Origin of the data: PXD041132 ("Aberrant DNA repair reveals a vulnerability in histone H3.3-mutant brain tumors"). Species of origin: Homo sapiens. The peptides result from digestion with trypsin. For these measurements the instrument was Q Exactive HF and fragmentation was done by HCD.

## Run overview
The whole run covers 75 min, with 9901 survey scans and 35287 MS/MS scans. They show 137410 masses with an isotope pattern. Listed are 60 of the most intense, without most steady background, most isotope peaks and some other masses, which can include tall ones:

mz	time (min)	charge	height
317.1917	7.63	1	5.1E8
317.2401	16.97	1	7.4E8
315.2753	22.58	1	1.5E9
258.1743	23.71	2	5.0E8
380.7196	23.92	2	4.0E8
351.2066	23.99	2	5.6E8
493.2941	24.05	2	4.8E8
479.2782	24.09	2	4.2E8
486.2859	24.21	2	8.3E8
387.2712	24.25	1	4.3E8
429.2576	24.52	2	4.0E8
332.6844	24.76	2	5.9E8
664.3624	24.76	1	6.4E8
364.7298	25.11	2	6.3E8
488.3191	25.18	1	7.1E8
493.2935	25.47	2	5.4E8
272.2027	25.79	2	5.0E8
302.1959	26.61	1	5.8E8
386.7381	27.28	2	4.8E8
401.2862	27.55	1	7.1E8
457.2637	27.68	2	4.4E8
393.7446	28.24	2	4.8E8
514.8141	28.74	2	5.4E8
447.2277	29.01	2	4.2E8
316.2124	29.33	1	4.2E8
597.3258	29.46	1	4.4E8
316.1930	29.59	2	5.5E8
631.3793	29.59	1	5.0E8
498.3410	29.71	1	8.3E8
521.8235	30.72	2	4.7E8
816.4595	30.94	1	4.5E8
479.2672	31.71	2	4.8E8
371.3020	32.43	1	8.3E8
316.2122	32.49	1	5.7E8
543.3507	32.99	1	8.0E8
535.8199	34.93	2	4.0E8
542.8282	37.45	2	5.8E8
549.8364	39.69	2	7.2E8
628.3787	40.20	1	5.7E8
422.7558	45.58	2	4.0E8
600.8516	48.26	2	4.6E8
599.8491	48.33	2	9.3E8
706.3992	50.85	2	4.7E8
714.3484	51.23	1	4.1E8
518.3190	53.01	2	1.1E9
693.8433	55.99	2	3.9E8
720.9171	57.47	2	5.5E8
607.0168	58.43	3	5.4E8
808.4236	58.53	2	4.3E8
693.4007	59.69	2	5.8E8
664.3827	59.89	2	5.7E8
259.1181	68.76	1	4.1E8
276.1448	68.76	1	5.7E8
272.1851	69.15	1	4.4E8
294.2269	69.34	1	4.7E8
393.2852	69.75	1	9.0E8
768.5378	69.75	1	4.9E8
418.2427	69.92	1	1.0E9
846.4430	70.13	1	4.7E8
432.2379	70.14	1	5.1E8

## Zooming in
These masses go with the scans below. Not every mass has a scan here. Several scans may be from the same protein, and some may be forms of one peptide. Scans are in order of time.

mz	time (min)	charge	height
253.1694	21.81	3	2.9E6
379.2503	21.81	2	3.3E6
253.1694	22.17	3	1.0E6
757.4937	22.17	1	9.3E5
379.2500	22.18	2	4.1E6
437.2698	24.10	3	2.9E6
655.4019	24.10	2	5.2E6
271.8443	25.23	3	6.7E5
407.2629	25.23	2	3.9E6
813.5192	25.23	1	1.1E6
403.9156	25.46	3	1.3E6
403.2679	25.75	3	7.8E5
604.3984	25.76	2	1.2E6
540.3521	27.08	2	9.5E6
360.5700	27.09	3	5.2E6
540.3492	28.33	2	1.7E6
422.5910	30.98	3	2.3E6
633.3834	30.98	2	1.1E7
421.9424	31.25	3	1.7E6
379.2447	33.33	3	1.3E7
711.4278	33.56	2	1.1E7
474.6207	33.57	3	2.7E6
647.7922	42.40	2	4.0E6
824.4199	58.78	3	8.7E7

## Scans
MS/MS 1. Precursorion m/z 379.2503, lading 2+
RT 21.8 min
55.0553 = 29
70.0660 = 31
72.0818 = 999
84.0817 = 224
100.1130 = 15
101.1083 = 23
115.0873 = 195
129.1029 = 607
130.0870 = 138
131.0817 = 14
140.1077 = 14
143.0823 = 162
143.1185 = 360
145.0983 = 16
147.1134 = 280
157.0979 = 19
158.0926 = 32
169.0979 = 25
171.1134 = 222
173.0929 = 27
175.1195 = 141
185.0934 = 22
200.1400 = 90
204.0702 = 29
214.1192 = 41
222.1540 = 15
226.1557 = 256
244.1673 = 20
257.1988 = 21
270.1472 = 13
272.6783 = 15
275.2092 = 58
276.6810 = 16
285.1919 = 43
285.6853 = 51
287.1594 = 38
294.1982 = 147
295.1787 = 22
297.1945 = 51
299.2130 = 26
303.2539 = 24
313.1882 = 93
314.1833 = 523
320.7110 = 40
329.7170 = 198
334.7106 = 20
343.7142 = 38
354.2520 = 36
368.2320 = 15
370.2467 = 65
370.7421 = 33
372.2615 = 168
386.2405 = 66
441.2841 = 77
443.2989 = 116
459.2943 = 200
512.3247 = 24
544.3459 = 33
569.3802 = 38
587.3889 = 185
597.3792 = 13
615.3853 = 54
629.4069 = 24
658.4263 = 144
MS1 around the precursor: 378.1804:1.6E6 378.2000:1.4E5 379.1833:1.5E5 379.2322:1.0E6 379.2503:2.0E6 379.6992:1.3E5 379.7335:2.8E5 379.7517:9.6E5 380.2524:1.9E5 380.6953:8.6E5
Top candidate: VAKSPKK, 99%
Protein: Histone H1.2 (H1-2, P16403) (or a close relative)
Ions assigned:
55.0553 = 29 unassigned
70.0660 = 31 Imm-P
72.0818 = 999 Imm-V
84.0817 = 224 Imm-K-17
100.1130 = 15 unassigned
101.1083 = 23 Imm-K
115.0873 = 195 unassigned
129.1029 = 607 y1-18
130.0870 = 138 y1-17
131.0817 = 14 unassigned
140.1077 = 14 unassigned
143.0823 = 162 unassigned
143.1185 = 360 a2
145.0983 = 16 unassigned
147.1134 = 280 y1
157.0979 = 19 internal SP-28
158.0926 = 32 unassigned
169.0979 = 25 unassigned
171.1134 = 222 b2
173.0929 = 27 unassigned
175.1195 = 141 unassigned
185.0934 = 22 internal SP
200.1400 = 90 internal AK
204.0702 = 29 unassigned
214.1192 = 41 unassigned
222.1540 = 15 unassigned
226.1557 = 256 internal PK
244.1673 = 20 unassigned
257.1988 = 21 y2-18
270.1472 = 13 unassigned
272.6783 = 15 unassigned
275.2092 = 58 y2
276.6810 = 16 unassigned
285.1919 = 43 y5-18^2
285.6853 = 51 y5-17^2
287.1594 = 38 unassigned
294.1982 = 147 y5^2
295.1787 = 22 internal KSP-18
297.1945 = 51 b6-18^2
299.2130 = 26 unassigned
303.2539 = 24 unassigned
313.1882 = 93 internal KSP
314.1833 = 523 unassigned
320.7110 = 40 y6-18^2
329.7170 = 198 y6^2
334.7106 = 20 unassigned
343.7142 = 38 unassigned
354.2520 = 36 y3-18
368.2320 = 15 b4-18
370.2467 = 65 precursor-18^2
370.7421 = 33 precursor-17^2
372.2615 = 168 y3
386.2405 = 66 b4
441.2841 = 77 y4-18
443.2989 = 116 unassigned
459.2943 = 200 y4
512.3247 = 24 unassigned
544.3459 = 33 unassigned
569.3802 = 38 y5-18
587.3889 = 185 y5
597.3792 = 13 unassigned
615.3853 = 54 unassigned
629.4069 = 24 unassigned
658.4263 = 144 y6
Likely interfering peptide: AAATPAKK (2+), giving b2 = 143.0823, b3 = 214.1192, y4 = 443.2989, y5 = 544.3459, y6 = 615.3853

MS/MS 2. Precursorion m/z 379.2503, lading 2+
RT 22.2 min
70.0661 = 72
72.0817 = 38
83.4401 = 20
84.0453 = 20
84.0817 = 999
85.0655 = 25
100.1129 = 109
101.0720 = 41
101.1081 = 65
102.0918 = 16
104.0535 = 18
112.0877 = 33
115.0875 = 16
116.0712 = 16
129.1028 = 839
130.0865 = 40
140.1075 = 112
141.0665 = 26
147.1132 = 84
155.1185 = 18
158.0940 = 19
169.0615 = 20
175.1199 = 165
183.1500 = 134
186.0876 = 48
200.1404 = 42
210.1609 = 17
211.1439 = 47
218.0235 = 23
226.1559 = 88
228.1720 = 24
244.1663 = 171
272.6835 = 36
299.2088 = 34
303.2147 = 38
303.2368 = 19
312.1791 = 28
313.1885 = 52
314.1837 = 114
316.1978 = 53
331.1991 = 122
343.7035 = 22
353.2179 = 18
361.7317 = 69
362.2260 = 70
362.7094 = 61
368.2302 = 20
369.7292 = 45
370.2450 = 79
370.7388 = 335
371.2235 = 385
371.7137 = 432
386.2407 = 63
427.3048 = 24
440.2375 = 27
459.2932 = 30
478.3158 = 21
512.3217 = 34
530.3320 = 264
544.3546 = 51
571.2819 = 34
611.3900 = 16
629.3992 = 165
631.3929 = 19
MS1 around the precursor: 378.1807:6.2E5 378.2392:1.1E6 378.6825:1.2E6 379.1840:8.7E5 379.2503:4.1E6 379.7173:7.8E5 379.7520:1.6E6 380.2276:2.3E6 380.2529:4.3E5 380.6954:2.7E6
Top candidate: KVAKSPK, 99%
Protein: Histone H1.2 (H1-2, P16403) (or a close relative)
Ions assigned:
70.0661 = 72 Imm-P
72.0817 = 38 Imm-V
83.4401 = 20 unassigned
84.0453 = 20 unassigned
84.0817 = 999 Imm-K-17
85.0655 = 25 unassigned
100.1129 = 109 unassigned
101.0720 = 41 unassigned
101.1081 = 65 a1
102.0918 = 16 unassigned
104.0535 = 18 unassigned
112.0877 = 33 unassigned
115.0875 = 16 unassigned
116.0712 = 16 unassigned
129.1028 = 839 y1-18
130.0865 = 40 y1-17
140.1075 = 112 unassigned
141.0665 = 26 unassigned
147.1132 = 84 y1
155.1185 = 18 unassigned
158.0940 = 19 unassigned
169.0615 = 20 unassigned
175.1199 = 165 unassigned
183.1500 = 134 unassigned
186.0876 = 48 unassigned
200.1404 = 42 unassigned
210.1609 = 17 b2-18
211.1439 = 47 b2-17
218.0235 = 23 unassigned
226.1559 = 88 y2-18
228.1720 = 24 b2
244.1663 = 171 y2
272.6835 = 36 unassigned
299.2088 = 34 b3
303.2147 = 38 unassigned
303.2368 = 19 unassigned
312.1791 = 28 unassigned
313.1885 = 52 y3-18
314.1837 = 114 unassigned
316.1978 = 53 unassigned
331.1991 = 122 y3
343.7035 = 22 unassigned
353.2179 = 18 unassigned
361.7317 = 69 unassigned
362.2260 = 70 unassigned
362.7094 = 61 unassigned
368.2302 = 20 unassigned
369.7292 = 45 unassigned
370.2450 = 79 precursor-18^2
370.7388 = 335 precursor-17^2
371.2235 = 385 unassigned
371.7137 = 432 unassigned
386.2407 = 63 internal VAKS
427.3048 = 24 b4
440.2375 = 27 unassigned
459.2932 = 30 y4
478.3158 = 21 unassigned
512.3217 = 34 y5-18
530.3320 = 264 y5
544.3546 = 51 unassigned
571.2819 = 34 unassigned
611.3900 = 16 b6
629.3992 = 165 y6
631.3929 = 19 unassigned

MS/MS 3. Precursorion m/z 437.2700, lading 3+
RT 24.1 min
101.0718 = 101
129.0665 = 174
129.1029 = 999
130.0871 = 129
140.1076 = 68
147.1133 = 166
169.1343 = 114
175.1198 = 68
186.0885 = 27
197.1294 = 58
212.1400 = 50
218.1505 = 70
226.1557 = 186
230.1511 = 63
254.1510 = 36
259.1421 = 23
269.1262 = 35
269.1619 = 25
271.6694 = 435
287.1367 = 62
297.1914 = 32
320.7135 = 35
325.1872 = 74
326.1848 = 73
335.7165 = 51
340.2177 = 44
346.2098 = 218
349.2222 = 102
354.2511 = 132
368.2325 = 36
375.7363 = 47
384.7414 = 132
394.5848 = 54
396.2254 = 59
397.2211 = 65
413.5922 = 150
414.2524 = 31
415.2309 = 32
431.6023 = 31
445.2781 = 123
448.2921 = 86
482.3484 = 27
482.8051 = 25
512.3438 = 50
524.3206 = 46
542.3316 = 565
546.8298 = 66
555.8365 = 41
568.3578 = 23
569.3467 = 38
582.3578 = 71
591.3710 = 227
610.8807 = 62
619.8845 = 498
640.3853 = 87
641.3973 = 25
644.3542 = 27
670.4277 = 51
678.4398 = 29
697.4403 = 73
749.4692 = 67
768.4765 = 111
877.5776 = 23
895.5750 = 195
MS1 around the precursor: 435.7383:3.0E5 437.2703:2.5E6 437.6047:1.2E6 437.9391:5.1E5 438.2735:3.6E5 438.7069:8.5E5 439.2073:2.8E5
Top candidate: AGGTKPKKPVGAAK, 99%
Protein: Histone H1.2 (H1-2, P16403)
Ions assigned:
101.0718 = 101 a2
129.0665 = 174 b2
129.1029 = 999 y1-18
130.0871 = 129 y1-17
140.1076 = 68 unassigned
147.1133 = 166 y1
169.1343 = 114 internal PV-28
175.1198 = 68 unassigned
186.0885 = 27 b3
197.1294 = 58 internal PV
212.1400 = 50 internal TK-18
218.1505 = 70 y2
226.1557 = 186 internal KP
230.1511 = 63 internal TK
254.1510 = 36 internal PVG
259.1421 = 23 a4
269.1262 = 35 b4-18
269.1619 = 25 unassigned
271.6694 = 435 y6^2
287.1367 = 62 b4
297.1914 = 32 unassigned
320.7135 = 35 unassigned
325.1872 = 74 internal PVGA
326.1848 = 73 unassigned
335.7165 = 51 y7^2
340.2177 = 44 unassigned
346.2098 = 218 y4
349.2222 = 102 unassigned
354.2511 = 132 internal KPK
368.2325 = 36 unassigned
375.7363 = 47 b8-18^2
384.7414 = 132 b8^2
394.5848 = 54 y12^3
396.2254 = 59 internal PVGAA
397.2211 = 65 b5-18
413.5922 = 150 y13^3
414.2524 = 31 unassigned
415.2309 = 32 b5
431.6023 = 31 unassigned
445.2781 = 123 y5
448.2921 = 86 y9^2
482.3484 = 27 internal KPKK
482.8051 = 25 b10^2
512.3438 = 50 y10^2
524.3206 = 46 unassigned
542.3316 = 565 y6
546.8298 = 66 b12^2
555.8365 = 41 unassigned
568.3578 = 23 unassigned
569.3467 = 38 unassigned
582.3578 = 71 unassigned
591.3710 = 227 y12^2
610.8807 = 62 y13-18^2
619.8845 = 498 y13^2
640.3853 = 87 b7
641.3973 = 25 unassigned
644.3542 = 27 unassigned
670.4277 = 51 y7
678.4398 = 29 unassigned
697.4403 = 73 unassigned
749.4692 = 67 unassigned
768.4765 = 111 b8
877.5776 = 23 unassigned
895.5750 = 195 y9

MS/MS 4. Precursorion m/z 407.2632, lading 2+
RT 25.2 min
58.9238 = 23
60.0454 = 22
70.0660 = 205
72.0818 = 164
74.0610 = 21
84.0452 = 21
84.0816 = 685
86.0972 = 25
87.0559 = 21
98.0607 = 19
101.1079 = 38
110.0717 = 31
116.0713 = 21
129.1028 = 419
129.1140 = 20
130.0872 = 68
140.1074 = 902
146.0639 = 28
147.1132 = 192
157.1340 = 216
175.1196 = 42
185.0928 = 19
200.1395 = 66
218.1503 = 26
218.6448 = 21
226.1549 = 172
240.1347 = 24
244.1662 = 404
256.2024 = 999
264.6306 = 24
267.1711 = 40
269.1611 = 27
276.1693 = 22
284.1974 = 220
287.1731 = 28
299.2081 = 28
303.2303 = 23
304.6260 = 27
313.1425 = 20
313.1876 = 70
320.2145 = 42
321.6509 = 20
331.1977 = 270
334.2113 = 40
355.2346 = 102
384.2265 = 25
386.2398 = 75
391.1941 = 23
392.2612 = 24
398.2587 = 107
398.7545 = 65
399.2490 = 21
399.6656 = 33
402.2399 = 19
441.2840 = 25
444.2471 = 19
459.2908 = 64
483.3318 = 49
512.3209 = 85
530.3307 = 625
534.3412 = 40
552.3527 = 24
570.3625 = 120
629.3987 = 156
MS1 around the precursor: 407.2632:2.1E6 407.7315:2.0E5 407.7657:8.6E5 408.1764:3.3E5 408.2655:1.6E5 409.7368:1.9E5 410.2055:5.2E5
Relative to scan 2, this peptide measures about 56.03 Da heavier. Shared peaks include that scan's y1, y2, y3, y4, y5 and y6. Shifted by that mass: that scan's b2 to 284.1974, b3 to 355.2346, b4 to 483.3318.
Top candidate: K(prop)VAKSPK, 90%
Protein: Histone H1.2 (H1-2, P16403) (or a close relative)
Ions assigned:
58.9238 = 23 unassigned
60.0454 = 22 Imm-S
70.0660 = 205 Imm-P
72.0818 = 164 Imm-V
74.0610 = 21 unassigned
84.0452 = 21 unassigned
84.0816 = 685 Imm-K-17
86.0972 = 25 unassigned
87.0559 = 21 unassigned
98.0607 = 19 unassigned
101.1079 = 38 Imm-K
110.0717 = 31 unassigned
116.0713 = 21 unassigned
129.1028 = 419 y1-18
129.1140 = 20 unassigned
130.0872 = 68 y1-17
140.1074 = 902 unassigned
146.0639 = 28 unassigned
147.1132 = 192 y1
157.1340 = 216 a1
175.1196 = 42 unassigned
185.0928 = 19 internal SP
200.1395 = 66 internal AK
218.1503 = 26 unassigned
218.6448 = 21 unassigned
226.1549 = 172 y2-18
240.1347 = 24 unassigned
244.1662 = 404 y2
256.2024 = 999 a2
264.6306 = 24 unassigned
267.1711 = 40 b2-17
269.1611 = 27 internal AKS-18
276.1693 = 22 unassigned
284.1974 = 220 b2
287.1731 = 28 internal AKS
299.2081 = 28 internal VAK
303.2303 = 23 unassigned
304.6260 = 27 unassigned
313.1425 = 20 unassigned
313.1876 = 70 y3-18
320.2145 = 42 unassigned
321.6509 = 20 unassigned
331.1977 = 270 y3
334.2113 = 40 b6^2
355.2346 = 102 b3
384.2265 = 25 internal AKSP
386.2398 = 75 internal VAKS
391.1941 = 23 unassigned
392.2612 = 24 unassigned
398.2587 = 107 precursor-18^2
398.7545 = 65 precursor-17^2
399.2490 = 21 unassigned
399.6656 = 33 unassigned
402.2399 = 19 unassigned
441.2840 = 25 y4-18
444.2471 = 19 unassigned
459.2908 = 64 y4
483.3318 = 49 b4
512.3209 = 85 y5-18
530.3307 = 625 y5
534.3412 = 40 unassigned
552.3527 = 24 b5-18
570.3625 = 120 b5
629.3987 = 156 y6

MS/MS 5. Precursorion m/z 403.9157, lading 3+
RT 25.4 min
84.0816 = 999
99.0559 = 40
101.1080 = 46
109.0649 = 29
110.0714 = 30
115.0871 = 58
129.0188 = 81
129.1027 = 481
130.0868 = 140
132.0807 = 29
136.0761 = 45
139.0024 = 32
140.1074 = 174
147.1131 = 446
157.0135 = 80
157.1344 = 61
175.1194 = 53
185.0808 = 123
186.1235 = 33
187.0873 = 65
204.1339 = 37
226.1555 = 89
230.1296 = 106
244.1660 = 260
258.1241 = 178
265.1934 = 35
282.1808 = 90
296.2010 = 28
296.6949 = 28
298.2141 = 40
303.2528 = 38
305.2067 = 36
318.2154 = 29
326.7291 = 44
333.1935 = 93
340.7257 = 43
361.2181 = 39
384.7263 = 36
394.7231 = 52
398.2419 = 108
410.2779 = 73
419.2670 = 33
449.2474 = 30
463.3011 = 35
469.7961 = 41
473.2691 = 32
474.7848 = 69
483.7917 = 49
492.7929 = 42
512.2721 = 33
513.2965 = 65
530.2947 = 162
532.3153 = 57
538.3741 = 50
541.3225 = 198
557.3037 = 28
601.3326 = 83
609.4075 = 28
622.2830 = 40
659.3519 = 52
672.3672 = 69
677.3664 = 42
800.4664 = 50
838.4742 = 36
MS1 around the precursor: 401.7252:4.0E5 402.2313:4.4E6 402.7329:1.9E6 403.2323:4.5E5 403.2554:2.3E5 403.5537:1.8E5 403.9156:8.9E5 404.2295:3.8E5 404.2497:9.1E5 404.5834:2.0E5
Top candidate: KPK(prop)KAAGGATPK, 75%; alternatively K(prop)PKKAAGGATPK, 10%; alternatively another sequence or form, 15%
Too few site-determining ions to place the modification firmly.
Protein: Histone H1.2 (H1-2, P16403)
Ions assigned for the first candidate:
84.0816 = 999 Imm-K-17
99.0559 = 40 unassigned
101.1080 = 46 a1
109.0649 = 29 unassigned
110.0714 = 30 unassigned
115.0871 = 58 unassigned
129.0188 = 81 unassigned
129.1027 = 481 y1-18
130.0868 = 140 y1-17
132.0807 = 29 unassigned
136.0761 = 45 unassigned
139.0024 = 32 unassigned
140.1074 = 174 unassigned
147.1131 = 446 y1
157.0135 = 80 unassigned
157.1344 = 61 unassigned
175.1194 = 53 unassigned
185.0808 = 123 unassigned
186.1235 = 33 unassigned
187.0873 = 65 unassigned
204.1339 = 37 unassigned
226.1555 = 89 b2
230.1296 = 106 unassigned
244.1660 = 260 y2
258.1241 = 178 unassigned
265.1934 = 35 unassigned
282.1808 = 90 unassigned
296.2010 = 28 b5-18^2
296.6949 = 28 b5-17^2
298.2141 = 40 unassigned
303.2528 = 38 unassigned
305.2067 = 36 b5^2
318.2154 = 29 unassigned
326.7291 = 44 unassigned
333.1935 = 93 unassigned
340.7257 = 43 b6^2
361.2181 = 39 y11^3
384.7263 = 36 unassigned
394.7231 = 52 unassigned
398.2419 = 108 precursor-17^3
410.2779 = 73 b3
419.2670 = 33 unassigned
449.2474 = 30 unassigned
463.3011 = 35 unassigned
469.7961 = 41 unassigned
473.2691 = 32 y5
474.7848 = 69 b10-18^2
483.7917 = 49 b10^2
492.7929 = 42 y10^2
512.2721 = 33 unassigned
513.2965 = 65 unassigned
530.2947 = 162 y6
532.3153 = 57 b11^2
538.3741 = 50 b4
541.3225 = 198 y11^2
557.3037 = 28 unassigned
601.3326 = 83 y7
609.4075 = 28 b5
622.2830 = 40 unassigned
659.3519 = 52 unassigned
672.3672 = 69 y8
677.3664 = 42 unassigned
800.4664 = 50 y9
838.4742 = 36 unassigned

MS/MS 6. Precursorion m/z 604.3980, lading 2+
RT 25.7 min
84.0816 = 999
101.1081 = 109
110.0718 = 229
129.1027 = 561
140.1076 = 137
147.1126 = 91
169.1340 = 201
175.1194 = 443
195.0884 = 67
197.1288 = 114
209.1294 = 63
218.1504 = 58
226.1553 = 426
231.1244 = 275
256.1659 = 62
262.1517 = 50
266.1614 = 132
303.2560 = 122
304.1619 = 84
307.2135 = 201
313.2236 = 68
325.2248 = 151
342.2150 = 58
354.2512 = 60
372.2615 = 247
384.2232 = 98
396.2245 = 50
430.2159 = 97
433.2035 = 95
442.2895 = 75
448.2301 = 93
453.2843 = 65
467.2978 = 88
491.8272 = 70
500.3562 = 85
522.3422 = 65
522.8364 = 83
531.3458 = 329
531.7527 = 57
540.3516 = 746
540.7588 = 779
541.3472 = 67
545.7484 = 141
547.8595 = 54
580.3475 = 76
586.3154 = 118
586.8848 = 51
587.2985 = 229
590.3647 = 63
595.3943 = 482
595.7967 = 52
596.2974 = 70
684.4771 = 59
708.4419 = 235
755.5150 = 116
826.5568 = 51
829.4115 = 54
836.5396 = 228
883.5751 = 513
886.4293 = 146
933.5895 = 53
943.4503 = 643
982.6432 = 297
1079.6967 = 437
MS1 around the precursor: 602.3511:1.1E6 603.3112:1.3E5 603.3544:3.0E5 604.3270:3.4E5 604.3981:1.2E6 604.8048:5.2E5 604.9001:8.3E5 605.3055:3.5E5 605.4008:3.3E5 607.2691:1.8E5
Top candidate: KPVGAAK(prop)KPKK, 90%
Protein: Histone H1.2 (H1-2, P16403)
Ions assigned:
84.0816 = 999 Imm-K-17
101.1081 = 109 a1
110.0718 = 229 unassigned
129.1027 = 561 y1-18
140.1076 = 137 unassigned
147.1126 = 91 y1
169.1340 = 201 internal PV-28
175.1194 = 443 unassigned
195.0884 = 67 unassigned
197.1288 = 114 internal PV
209.1294 = 63 b2-17
218.1504 = 58 unassigned
226.1553 = 426 b2
231.1244 = 275 unassigned
256.1659 = 62 internal AK(prop)
262.1517 = 50 unassigned
266.1614 = 132 unassigned
303.2560 = 122 unassigned
304.1619 = 84 unassigned
307.2135 = 201 b3-18
313.2236 = 68 internal K(prop)K
325.2248 = 151 b3
342.2150 = 58 unassigned
354.2512 = 60 y3-18
372.2615 = 247 y3
384.2232 = 98 internal GAAK(prop)
396.2245 = 50 internal PVGAA
430.2159 = 97 unassigned
433.2035 = 95 unassigned
442.2895 = 75 y8^2
448.2301 = 93 unassigned
453.2843 = 65 b5
467.2978 = 88 b9^2
491.8272 = 70 y9^2
500.3562 = 85 y4
522.3422 = 65 b10-18^2
522.8364 = 83 b10-17^2
531.3458 = 329 b10^2
531.7527 = 57 unassigned
540.3516 = 746 y10^2
540.7588 = 779 unassigned
541.3472 = 67 unassigned
545.7484 = 141 unassigned
547.8595 = 54 unassigned
580.3475 = 76 internal PVGAAK(prop)
586.3154 = 118 unassigned
586.8848 = 51 unassigned
587.2985 = 229 unassigned
590.3647 = 63 unassigned
595.3943 = 482 precursor-18^2
595.7967 = 52 unassigned
596.2974 = 70 unassigned
684.4771 = 59 y5
708.4419 = 235 b7
755.5150 = 116 y6
826.5568 = 51 y7
829.4115 = 54 unassigned
836.5396 = 228 b8
883.5751 = 513 y8
886.4293 = 146 unassigned
933.5895 = 53 b9
943.4503 = 643 unassigned
982.6432 = 297 y9
1079.6967 = 437 y10

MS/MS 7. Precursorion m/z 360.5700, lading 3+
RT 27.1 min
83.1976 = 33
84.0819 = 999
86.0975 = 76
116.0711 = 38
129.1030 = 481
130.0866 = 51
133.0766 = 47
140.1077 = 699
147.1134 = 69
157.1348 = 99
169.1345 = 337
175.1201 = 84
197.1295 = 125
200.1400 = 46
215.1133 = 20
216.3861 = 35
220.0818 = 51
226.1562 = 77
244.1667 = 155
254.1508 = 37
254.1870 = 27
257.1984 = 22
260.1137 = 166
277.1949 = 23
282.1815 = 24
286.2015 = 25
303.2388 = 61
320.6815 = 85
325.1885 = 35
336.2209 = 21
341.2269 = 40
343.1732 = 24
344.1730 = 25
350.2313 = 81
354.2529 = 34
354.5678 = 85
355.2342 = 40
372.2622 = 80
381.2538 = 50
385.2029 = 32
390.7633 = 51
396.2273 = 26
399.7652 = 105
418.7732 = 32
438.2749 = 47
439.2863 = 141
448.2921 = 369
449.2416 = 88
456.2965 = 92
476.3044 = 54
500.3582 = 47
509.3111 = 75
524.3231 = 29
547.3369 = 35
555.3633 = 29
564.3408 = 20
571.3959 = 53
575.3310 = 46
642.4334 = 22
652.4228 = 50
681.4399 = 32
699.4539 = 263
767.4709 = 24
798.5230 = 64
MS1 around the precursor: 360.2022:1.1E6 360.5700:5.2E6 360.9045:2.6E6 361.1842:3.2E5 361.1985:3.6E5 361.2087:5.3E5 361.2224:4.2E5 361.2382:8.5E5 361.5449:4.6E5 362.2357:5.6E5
Compared with scan 6, this peptide measures about 128.09 Da lighter. Shared peaks include scan 6's y1. Moved by the same mass: that scan's y3 to 244.1667 (y2 here), y4 to 372.2622 (y3 here).
Top candidate: K(prop)PVGAAKKPK, 85%; alternatively another sequence or form, 15%
Protein: Histone H1.2 (H1-2, P16403)
Ions assigned:
83.1976 = 33 unassigned
84.0819 = 999 Imm-K-17
86.0975 = 76 unassigned
116.0711 = 38 unassigned
129.1030 = 481 y1-18
130.0866 = 51 y1-17
133.0766 = 47 unassigned
140.1077 = 699 unassigned
147.1134 = 69 y1
157.1348 = 99 a1
169.1345 = 337 unassigned
175.1201 = 84 unassigned
197.1295 = 125 unassigned
200.1400 = 46 unassigned
215.1133 = 20 unassigned
216.3861 = 35 unassigned
220.0818 = 51 unassigned
226.1562 = 77 y2-18
244.1667 = 155 y2
254.1508 = 37 internal PVG
254.1870 = 27 a2
257.1984 = 22 unassigned
260.1137 = 166 unassigned
277.1949 = 23 unassigned
282.1815 = 24 b2
286.2015 = 25 y5^2
303.2388 = 61 unassigned
320.6815 = 85 unassigned
325.1885 = 35 internal PVGA
336.2209 = 21 unassigned
341.2269 = 40 unassigned
343.1732 = 24 unassigned
344.1730 = 25 unassigned
350.2313 = 81 y7^2
354.2529 = 34 y3-18
354.5678 = 85 precursor-18^3
355.2342 = 40 y3-17
372.2622 = 80 y3
381.2538 = 50 b3
385.2029 = 32 unassigned
390.7633 = 51 unassigned
396.2273 = 26 internal PVGAA
399.7652 = 105 y8^2
418.7732 = 32 b8^2
438.2749 = 47 b4
439.2863 = 141 unassigned
448.2921 = 369 y9^2
449.2416 = 88 unassigned
456.2965 = 92 unassigned
476.3044 = 54 unassigned
500.3582 = 47 y4
509.3111 = 75 b5
524.3231 = 29 internal PVGAAK
547.3369 = 35 unassigned
555.3633 = 29 unassigned
564.3408 = 20 unassigned
571.3959 = 53 y5
575.3310 = 46 unassigned
642.4334 = 22 y6
652.4228 = 50 unassigned
681.4399 = 32 unassigned
699.4539 = 263 y7
767.4709 = 24 unassigned
798.5230 = 64 y8

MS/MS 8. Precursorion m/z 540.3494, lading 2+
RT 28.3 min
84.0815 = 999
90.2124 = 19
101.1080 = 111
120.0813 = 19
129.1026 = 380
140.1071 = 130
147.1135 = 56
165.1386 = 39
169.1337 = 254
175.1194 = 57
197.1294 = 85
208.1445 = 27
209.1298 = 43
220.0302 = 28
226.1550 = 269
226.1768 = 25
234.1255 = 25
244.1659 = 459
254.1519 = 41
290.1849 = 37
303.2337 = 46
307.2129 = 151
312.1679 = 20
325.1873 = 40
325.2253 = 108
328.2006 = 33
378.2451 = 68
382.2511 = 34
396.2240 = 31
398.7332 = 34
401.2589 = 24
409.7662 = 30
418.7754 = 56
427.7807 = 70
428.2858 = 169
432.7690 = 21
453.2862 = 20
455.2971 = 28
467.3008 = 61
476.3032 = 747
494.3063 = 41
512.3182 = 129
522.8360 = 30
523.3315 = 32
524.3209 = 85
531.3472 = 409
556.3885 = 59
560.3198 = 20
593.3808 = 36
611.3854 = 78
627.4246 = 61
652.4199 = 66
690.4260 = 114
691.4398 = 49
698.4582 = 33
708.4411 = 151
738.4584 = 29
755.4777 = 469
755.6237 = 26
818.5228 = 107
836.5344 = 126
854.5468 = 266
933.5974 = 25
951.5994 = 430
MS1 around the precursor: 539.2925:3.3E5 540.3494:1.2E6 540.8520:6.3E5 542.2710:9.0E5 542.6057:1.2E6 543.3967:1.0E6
The same neutral mass as scan 7, at another charge. A modification may sit on another residue here, which would move the fragments between the two sites. The peaks in common include scan 7's b8^2, y1 and y2.
Top candidate: KPVGAAKK(prop)PK, 90%
Protein: Histone H1.2 (H1-2, P16403)
Ions assigned:
84.0815 = 999 Imm-K-17
90.2124 = 19 unassigned
101.1080 = 111 a1
120.0813 = 19 unassigned
129.1026 = 380 y1-18
140.1071 = 130 unassigned
147.1135 = 56 y1
165.1386 = 39 unassigned
169.1337 = 254 internal PV-28
175.1194 = 57 unassigned
197.1294 = 85 internal PV
208.1445 = 27 b2-18
209.1298 = 43 b2-17
220.0302 = 28 unassigned
226.1550 = 269 b2
226.1768 = 25 unassigned
234.1255 = 25 unassigned
244.1659 = 459 y2
254.1519 = 41 b6-17^2
290.1849 = 37 unassigned
303.2337 = 46 unassigned
307.2129 = 151 b3-18
312.1679 = 20 unassigned
325.1873 = 40 internal PVGA
325.2253 = 108 b3
328.2006 = 33 internal GAAK
378.2451 = 68 y7^2
382.2511 = 34 b4
396.2240 = 31 internal PVGAA
398.7332 = 34 unassigned
401.2589 = 24 unassigned
409.7662 = 30 b8-18^2
418.7754 = 56 b8^2
427.7807 = 70 y8^2
428.2858 = 169 y3
432.7690 = 21 unassigned
453.2862 = 20 b5
455.2971 = 28 internal AAKK(prop)
467.3008 = 61 b9^2
476.3032 = 747 y9^2
494.3063 = 41 unassigned
512.3182 = 129 unassigned
522.8360 = 30 unassigned
523.3315 = 32 unassigned
524.3209 = 85 b6
531.3472 = 409 precursor-18^2
556.3885 = 59 y4
560.3198 = 20 unassigned
593.3808 = 36 unassigned
611.3854 = 78 unassigned
627.4246 = 61 y5
652.4199 = 66 b7
690.4260 = 114 unassigned
691.4398 = 49 unassigned
698.4582 = 33 y6
708.4411 = 151 unassigned
738.4584 = 29 y7-17
755.4777 = 469 y7
755.6237 = 26 unassigned
818.5228 = 107 b8-18
836.5344 = 126 b8
854.5468 = 266 y8
933.5974 = 25 b9
951.5994 = 430 y9

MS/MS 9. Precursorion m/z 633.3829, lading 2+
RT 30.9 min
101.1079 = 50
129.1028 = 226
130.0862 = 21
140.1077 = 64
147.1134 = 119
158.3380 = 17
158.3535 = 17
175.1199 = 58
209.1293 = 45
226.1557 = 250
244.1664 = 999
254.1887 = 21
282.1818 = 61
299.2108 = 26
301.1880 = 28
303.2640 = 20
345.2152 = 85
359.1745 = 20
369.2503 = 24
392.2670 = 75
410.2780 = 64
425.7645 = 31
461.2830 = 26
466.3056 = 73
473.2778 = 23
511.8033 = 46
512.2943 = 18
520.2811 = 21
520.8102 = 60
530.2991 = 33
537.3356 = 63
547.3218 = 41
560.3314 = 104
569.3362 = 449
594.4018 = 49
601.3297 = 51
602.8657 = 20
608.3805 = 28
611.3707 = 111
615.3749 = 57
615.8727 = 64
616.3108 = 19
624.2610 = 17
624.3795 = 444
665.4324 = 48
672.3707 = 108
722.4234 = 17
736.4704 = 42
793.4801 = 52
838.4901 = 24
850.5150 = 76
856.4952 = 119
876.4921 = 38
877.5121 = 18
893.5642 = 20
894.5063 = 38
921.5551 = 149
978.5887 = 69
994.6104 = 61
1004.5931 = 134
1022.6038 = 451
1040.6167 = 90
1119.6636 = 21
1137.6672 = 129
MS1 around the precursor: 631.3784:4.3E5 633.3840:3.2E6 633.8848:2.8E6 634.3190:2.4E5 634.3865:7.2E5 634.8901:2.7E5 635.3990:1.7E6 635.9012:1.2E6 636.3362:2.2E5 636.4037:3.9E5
Top candidate: KPK(prop)K(prop)AAGGATPK, 90%
Protein: Histone H1.2 (H1-2, P16403)
Ions assigned:
101.1079 = 50 a1
129.1028 = 226 y1-18
130.0862 = 21 y1-17
140.1077 = 64 unassigned
147.1134 = 119 y1
158.3380 = 17 unassigned
158.3535 = 17 unassigned
175.1199 = 58 unassigned
209.1293 = 45 b2-17
226.1557 = 250 b2
244.1664 = 999 y2
254.1887 = 21 internal PK(prop)-28
282.1818 = 61 internal PK(prop)
299.2108 = 26 unassigned
301.1880 = 28 unassigned
303.2640 = 20 unassigned
345.2152 = 85 y3
359.1745 = 20 unassigned
369.2503 = 24 internal K(prop)K(prop)
392.2670 = 75 b3-18
410.2780 = 64 b3
425.7645 = 31 b8^2
461.2830 = 26 b9^2
466.3056 = 73 internal PK(prop)K(prop)
473.2778 = 23 y5
511.8033 = 46 b10^2
512.2943 = 18 y10-17^2
520.2811 = 21 unassigned
520.8102 = 60 y10^2
530.2991 = 33 y6
537.3356 = 63 unassigned
547.3218 = 41 unassigned
560.3314 = 104 b11^2
569.3362 = 449 y11^2
594.4018 = 49 b4
601.3297 = 51 y7
602.8657 = 20 unassigned
608.3805 = 28 internal PK(prop)K(prop)AA
611.3707 = 111 unassigned
615.3749 = 57 unassigned
615.8727 = 64 unassigned
616.3108 = 19 unassigned
624.2610 = 17 unassigned
624.3795 = 444 precursor-18^2
665.4324 = 48 b5
672.3707 = 108 y8
722.4234 = 17 unassigned
736.4704 = 42 b6
793.4801 = 52 unassigned
838.4901 = 24 y9-18
850.5150 = 76 b8
856.4952 = 119 y9
876.4921 = 38 unassigned
877.5121 = 18 unassigned
893.5642 = 20 a9
894.5063 = 38 unassigned
921.5551 = 149 b9
978.5887 = 69 unassigned
994.6104 = 61 a10
1004.5931 = 134 b10-18
1022.6038 = 451 b10
1040.6167 = 90 y10
1119.6636 = 21 b11
1137.6672 = 129 y11

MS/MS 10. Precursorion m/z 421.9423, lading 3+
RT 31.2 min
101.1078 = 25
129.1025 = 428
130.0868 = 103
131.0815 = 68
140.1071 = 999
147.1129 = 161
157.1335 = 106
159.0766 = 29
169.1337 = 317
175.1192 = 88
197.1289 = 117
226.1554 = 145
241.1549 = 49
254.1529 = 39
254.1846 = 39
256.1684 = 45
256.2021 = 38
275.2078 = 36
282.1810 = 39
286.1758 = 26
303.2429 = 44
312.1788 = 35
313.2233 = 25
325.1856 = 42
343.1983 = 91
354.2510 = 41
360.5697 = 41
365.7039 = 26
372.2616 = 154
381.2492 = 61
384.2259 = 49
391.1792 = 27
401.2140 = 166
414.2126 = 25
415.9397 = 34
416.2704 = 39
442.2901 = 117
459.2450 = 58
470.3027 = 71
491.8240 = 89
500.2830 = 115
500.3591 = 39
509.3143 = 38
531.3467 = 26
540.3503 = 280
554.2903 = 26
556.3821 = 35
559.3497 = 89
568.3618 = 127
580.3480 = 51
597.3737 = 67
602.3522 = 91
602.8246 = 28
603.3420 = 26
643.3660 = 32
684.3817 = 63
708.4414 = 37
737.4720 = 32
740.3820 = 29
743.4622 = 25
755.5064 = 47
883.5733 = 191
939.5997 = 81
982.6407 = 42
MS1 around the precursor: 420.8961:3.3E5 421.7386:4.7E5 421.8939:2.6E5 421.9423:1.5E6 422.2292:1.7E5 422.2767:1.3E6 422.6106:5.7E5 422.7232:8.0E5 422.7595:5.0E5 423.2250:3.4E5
Top candidate: not identified

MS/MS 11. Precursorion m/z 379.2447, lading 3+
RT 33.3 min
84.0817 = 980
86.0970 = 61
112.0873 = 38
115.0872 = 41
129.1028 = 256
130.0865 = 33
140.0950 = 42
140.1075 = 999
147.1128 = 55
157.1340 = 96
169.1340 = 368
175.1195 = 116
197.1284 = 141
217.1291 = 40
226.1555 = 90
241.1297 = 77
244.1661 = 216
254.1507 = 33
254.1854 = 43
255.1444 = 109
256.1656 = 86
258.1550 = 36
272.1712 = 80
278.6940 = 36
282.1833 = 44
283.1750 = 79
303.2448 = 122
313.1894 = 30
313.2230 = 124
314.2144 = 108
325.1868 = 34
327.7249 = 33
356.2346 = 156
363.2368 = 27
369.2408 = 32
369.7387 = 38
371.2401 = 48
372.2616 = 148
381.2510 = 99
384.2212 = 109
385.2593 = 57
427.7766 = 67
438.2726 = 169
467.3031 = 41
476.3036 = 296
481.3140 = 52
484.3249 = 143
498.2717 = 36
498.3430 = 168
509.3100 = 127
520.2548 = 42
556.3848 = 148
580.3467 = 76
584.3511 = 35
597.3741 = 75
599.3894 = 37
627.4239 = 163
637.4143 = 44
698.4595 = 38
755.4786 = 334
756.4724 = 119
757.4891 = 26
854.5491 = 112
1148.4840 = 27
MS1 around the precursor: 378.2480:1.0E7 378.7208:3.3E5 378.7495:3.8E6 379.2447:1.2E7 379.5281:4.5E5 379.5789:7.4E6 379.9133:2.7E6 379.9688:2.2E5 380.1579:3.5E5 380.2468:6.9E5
Compared with scan 7, the neutral mass is about 56.02 Da heavier. Shared peaks include that scan's b2, b3, b4, b5, y1, y2 and y3. Moved by the same mass, divided by the ion's charge: that scan's y4 to 556.3848, y5 to 627.4239, y5^2 to 314.2144, y6 to 698.4595, y7 to 755.4786.
Top candidate: K(prop)PVGAAK(prop)KPK, 50%; alternatively (prop)-KPVGAAK(prop)KPK, 40%
Too few site-determining ions to place the modification firmly.
Protein: Histone H1.2 (H1-2, P16403)
Ions assigned for the first candidate:
84.0817 = 980 Imm-K-17
86.0970 = 61 unassigned
112.0873 = 38 unassigned
115.0872 = 41 unassigned
129.1028 = 256 y1-18
130.0865 = 33 y1-17
140.0950 = 42 unassigned
140.1075 = 999 unassigned
147.1128 = 55 y1
157.1340 = 96 a1
169.1340 = 368 unassigned
175.1195 = 116 unassigned
197.1284 = 141 unassigned
217.1291 = 40 unassigned
226.1555 = 90 y2-18
241.1297 = 77 unassigned
244.1661 = 216 y2
254.1507 = 33 internal PVG
254.1854 = 43 a2
255.1444 = 109 unassigned
256.1656 = 86 unassigned
258.1550 = 36 unassigned
272.1712 = 80 unassigned
278.6940 = 36 y4^2
282.1833 = 44 b2
283.1750 = 79 unassigned
303.2448 = 122 unassigned
313.1894 = 30 unassigned
313.2230 = 124 unassigned
314.2144 = 108 y5^2
325.1868 = 34 internal PVGA
327.7249 = 33 unassigned
356.2346 = 156 unassigned
363.2368 = 27 b3-18
369.2408 = 32 unassigned
369.7387 = 38 unassigned
371.2401 = 48 unassigned
372.2616 = 148 y3
381.2510 = 99 b3
384.2212 = 109 unassigned
385.2593 = 57 unassigned
427.7766 = 67 y8^2
438.2726 = 169 b4
467.3031 = 41 unassigned
476.3036 = 296 y9^2
481.3140 = 52 a5
484.3249 = 143 unassigned
498.2717 = 36 unassigned
498.3430 = 168 unassigned
509.3100 = 127 b5
520.2548 = 42 unassigned
556.3848 = 148 y4
580.3467 = 76 b6
584.3511 = 35 unassigned
597.3741 = 75 unassigned
599.3894 = 37 unassigned
627.4239 = 163 y5
637.4143 = 44 unassigned
698.4595 = 38 y6
755.4786 = 334 y7
756.4724 = 119 unassigned
757.4891 = 26 unassigned
854.5491 = 112 y8
1148.4840 = 27 unassigned

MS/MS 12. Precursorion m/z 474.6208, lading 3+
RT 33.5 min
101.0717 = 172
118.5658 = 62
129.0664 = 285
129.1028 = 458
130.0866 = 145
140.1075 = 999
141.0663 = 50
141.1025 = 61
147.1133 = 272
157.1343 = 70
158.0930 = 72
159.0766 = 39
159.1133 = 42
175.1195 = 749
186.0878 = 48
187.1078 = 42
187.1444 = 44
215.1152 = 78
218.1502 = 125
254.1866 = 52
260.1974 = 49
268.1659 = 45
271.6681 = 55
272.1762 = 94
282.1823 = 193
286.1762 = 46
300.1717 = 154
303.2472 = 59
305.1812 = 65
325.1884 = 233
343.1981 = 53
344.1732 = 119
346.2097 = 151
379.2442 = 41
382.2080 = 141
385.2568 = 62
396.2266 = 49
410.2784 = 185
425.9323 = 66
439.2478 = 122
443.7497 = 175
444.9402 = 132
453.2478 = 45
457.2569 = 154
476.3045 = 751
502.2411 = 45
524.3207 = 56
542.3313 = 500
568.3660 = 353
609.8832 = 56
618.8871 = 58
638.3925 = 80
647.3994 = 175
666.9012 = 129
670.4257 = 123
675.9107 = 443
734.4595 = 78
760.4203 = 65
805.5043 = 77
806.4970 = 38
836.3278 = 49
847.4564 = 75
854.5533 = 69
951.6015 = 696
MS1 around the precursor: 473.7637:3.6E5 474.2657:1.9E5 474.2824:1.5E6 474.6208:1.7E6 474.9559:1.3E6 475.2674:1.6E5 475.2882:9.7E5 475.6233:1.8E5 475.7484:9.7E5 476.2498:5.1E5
Relative to scan 3, this peptide measures about 112.05 Da heavier. The peaks in common include scan 3's b2, b3, y1, y2, y4, y6, y6^2 and y7. Shifted by that mass, divided by the ion's charge: that scan's y10^2 to 568.3660, y12^2 to 647.3994, y13^2 to 675.9107.
Top candidate: AGGTK(prop)PK(prop)KPVGAAK, 90%
Protein: Histone H1.2 (H1-2, P16403)
Ions assigned:
101.0717 = 172 a2
118.5658 = 62 unassigned
129.0664 = 285 b2
129.1028 = 458 y1-18
130.0866 = 145 y1-17
140.1075 = 999 unassigned
141.0663 = 50 internal GT-18
141.1025 = 61 unassigned
147.1133 = 272 y1
157.1343 = 70 unassigned
158.0930 = 72 a3
159.0766 = 39 internal GT
159.1133 = 42 unassigned
175.1195 = 749 unassigned
186.0878 = 48 b3
187.1078 = 42 unassigned
187.1444 = 44 unassigned
215.1152 = 78 unassigned
218.1502 = 125 y2
254.1866 = 52 internal K(prop)P-28
260.1974 = 49 unassigned
268.1659 = 45 internal TK(prop)-18
271.6681 = 55 y6^2
272.1762 = 94 unassigned
282.1823 = 193 internal K(prop)P
286.1762 = 46 internal TK(prop)
300.1717 = 154 unassigned
303.2472 = 59 unassigned
305.1812 = 65 unassigned
325.1884 = 233 internal PVGA
343.1981 = 53 internal GTK(prop)
344.1732 = 119 unassigned
346.2097 = 151 y4
379.2442 = 41 unassigned
382.2080 = 141 unassigned
385.2568 = 62 unassigned
396.2266 = 49 internal PVGAA
410.2784 = 185 internal PK(prop)K
425.9323 = 66 unassigned
439.2478 = 122 unassigned
443.7497 = 175 unassigned
444.9402 = 132 unassigned
453.2478 = 45 b5-18
457.2569 = 154 unassigned
476.3045 = 751 y9^2
502.2411 = 45 unassigned
524.3207 = 56 unassigned
542.3313 = 500 y6
568.3660 = 353 y10^2
609.8832 = 56 y11-18^2
618.8871 = 58 y11^2
638.3925 = 80 y12-18^2
647.3994 = 175 y12^2
666.9012 = 129 y13-18^2
670.4257 = 123 y7
675.9107 = 443 y13^2
734.4595 = 78 unassigned
760.4203 = 65 unassigned
805.5043 = 77 unassigned
806.4970 = 38 unassigned
836.3278 = 49 unassigned
847.4564 = 75 unassigned
854.5533 = 69 y8
951.6015 = 696 y9

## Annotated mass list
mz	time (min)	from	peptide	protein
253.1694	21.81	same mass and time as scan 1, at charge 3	VAKSPKK	H1-2 (or a close relative)
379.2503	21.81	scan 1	VAKSPKK	H1-2 (or a close relative)
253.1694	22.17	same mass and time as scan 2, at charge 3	KVAKSPK	H1-2 (or a close relative)
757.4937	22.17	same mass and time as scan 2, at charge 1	KVAKSPK	H1-2 (or a close relative)
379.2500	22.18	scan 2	KVAKSPK	H1-2 (or a close relative)
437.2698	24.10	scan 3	AGGTKPKKPVGAAK	H1-2
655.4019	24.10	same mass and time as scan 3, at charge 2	AGGTKPKKPVGAAK	H1-2
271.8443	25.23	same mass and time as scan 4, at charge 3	K(prop)VAKSPK	H1-2 (or a close relative)
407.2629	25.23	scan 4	K(prop)VAKSPK	H1-2 (or a close relative)
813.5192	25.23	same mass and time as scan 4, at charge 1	K(prop)VAKSPK	H1-2 (or a close relative)
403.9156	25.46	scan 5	KPK(prop)KAAGGATPK (site uncertain)	H1-2
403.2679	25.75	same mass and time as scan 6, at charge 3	KPVGAAK(prop)KPKK	H1-2
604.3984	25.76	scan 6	KPVGAAK(prop)KPKK	H1-2
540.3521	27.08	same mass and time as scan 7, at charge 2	K(prop)PVGAAKKPK	H1-2
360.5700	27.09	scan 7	K(prop)PVGAAKKPK	H1-2
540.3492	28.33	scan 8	KPVGAAKK(prop)PK	H1-2
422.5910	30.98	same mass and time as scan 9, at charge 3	KPK(prop)K(prop)AAGGATPK	H1-2
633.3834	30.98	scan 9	KPK(prop)K(prop)AAGGATPK	H1-2
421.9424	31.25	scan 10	unassigned	-
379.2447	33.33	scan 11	K(prop)PVGAAK(prop)KPK (site uncertain)	H1-2
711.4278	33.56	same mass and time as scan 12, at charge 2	AGGTK(prop)PK(prop)KPVGAAK	H1-2
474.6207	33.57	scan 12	AGGTK(prop)PK(prop)KPVGAAK	H1-2
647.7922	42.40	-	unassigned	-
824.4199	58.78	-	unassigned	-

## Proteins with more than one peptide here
- Scans 1, 2, 3, 4, 5, 6, 7, 8, 9, 11 and 12: 6 peptides of Histone H1.2 (H1-2, P16403). These scans cover residues 123-148 and 169-176 of its 213 residues. 2 of the peptides could also come from a close relative.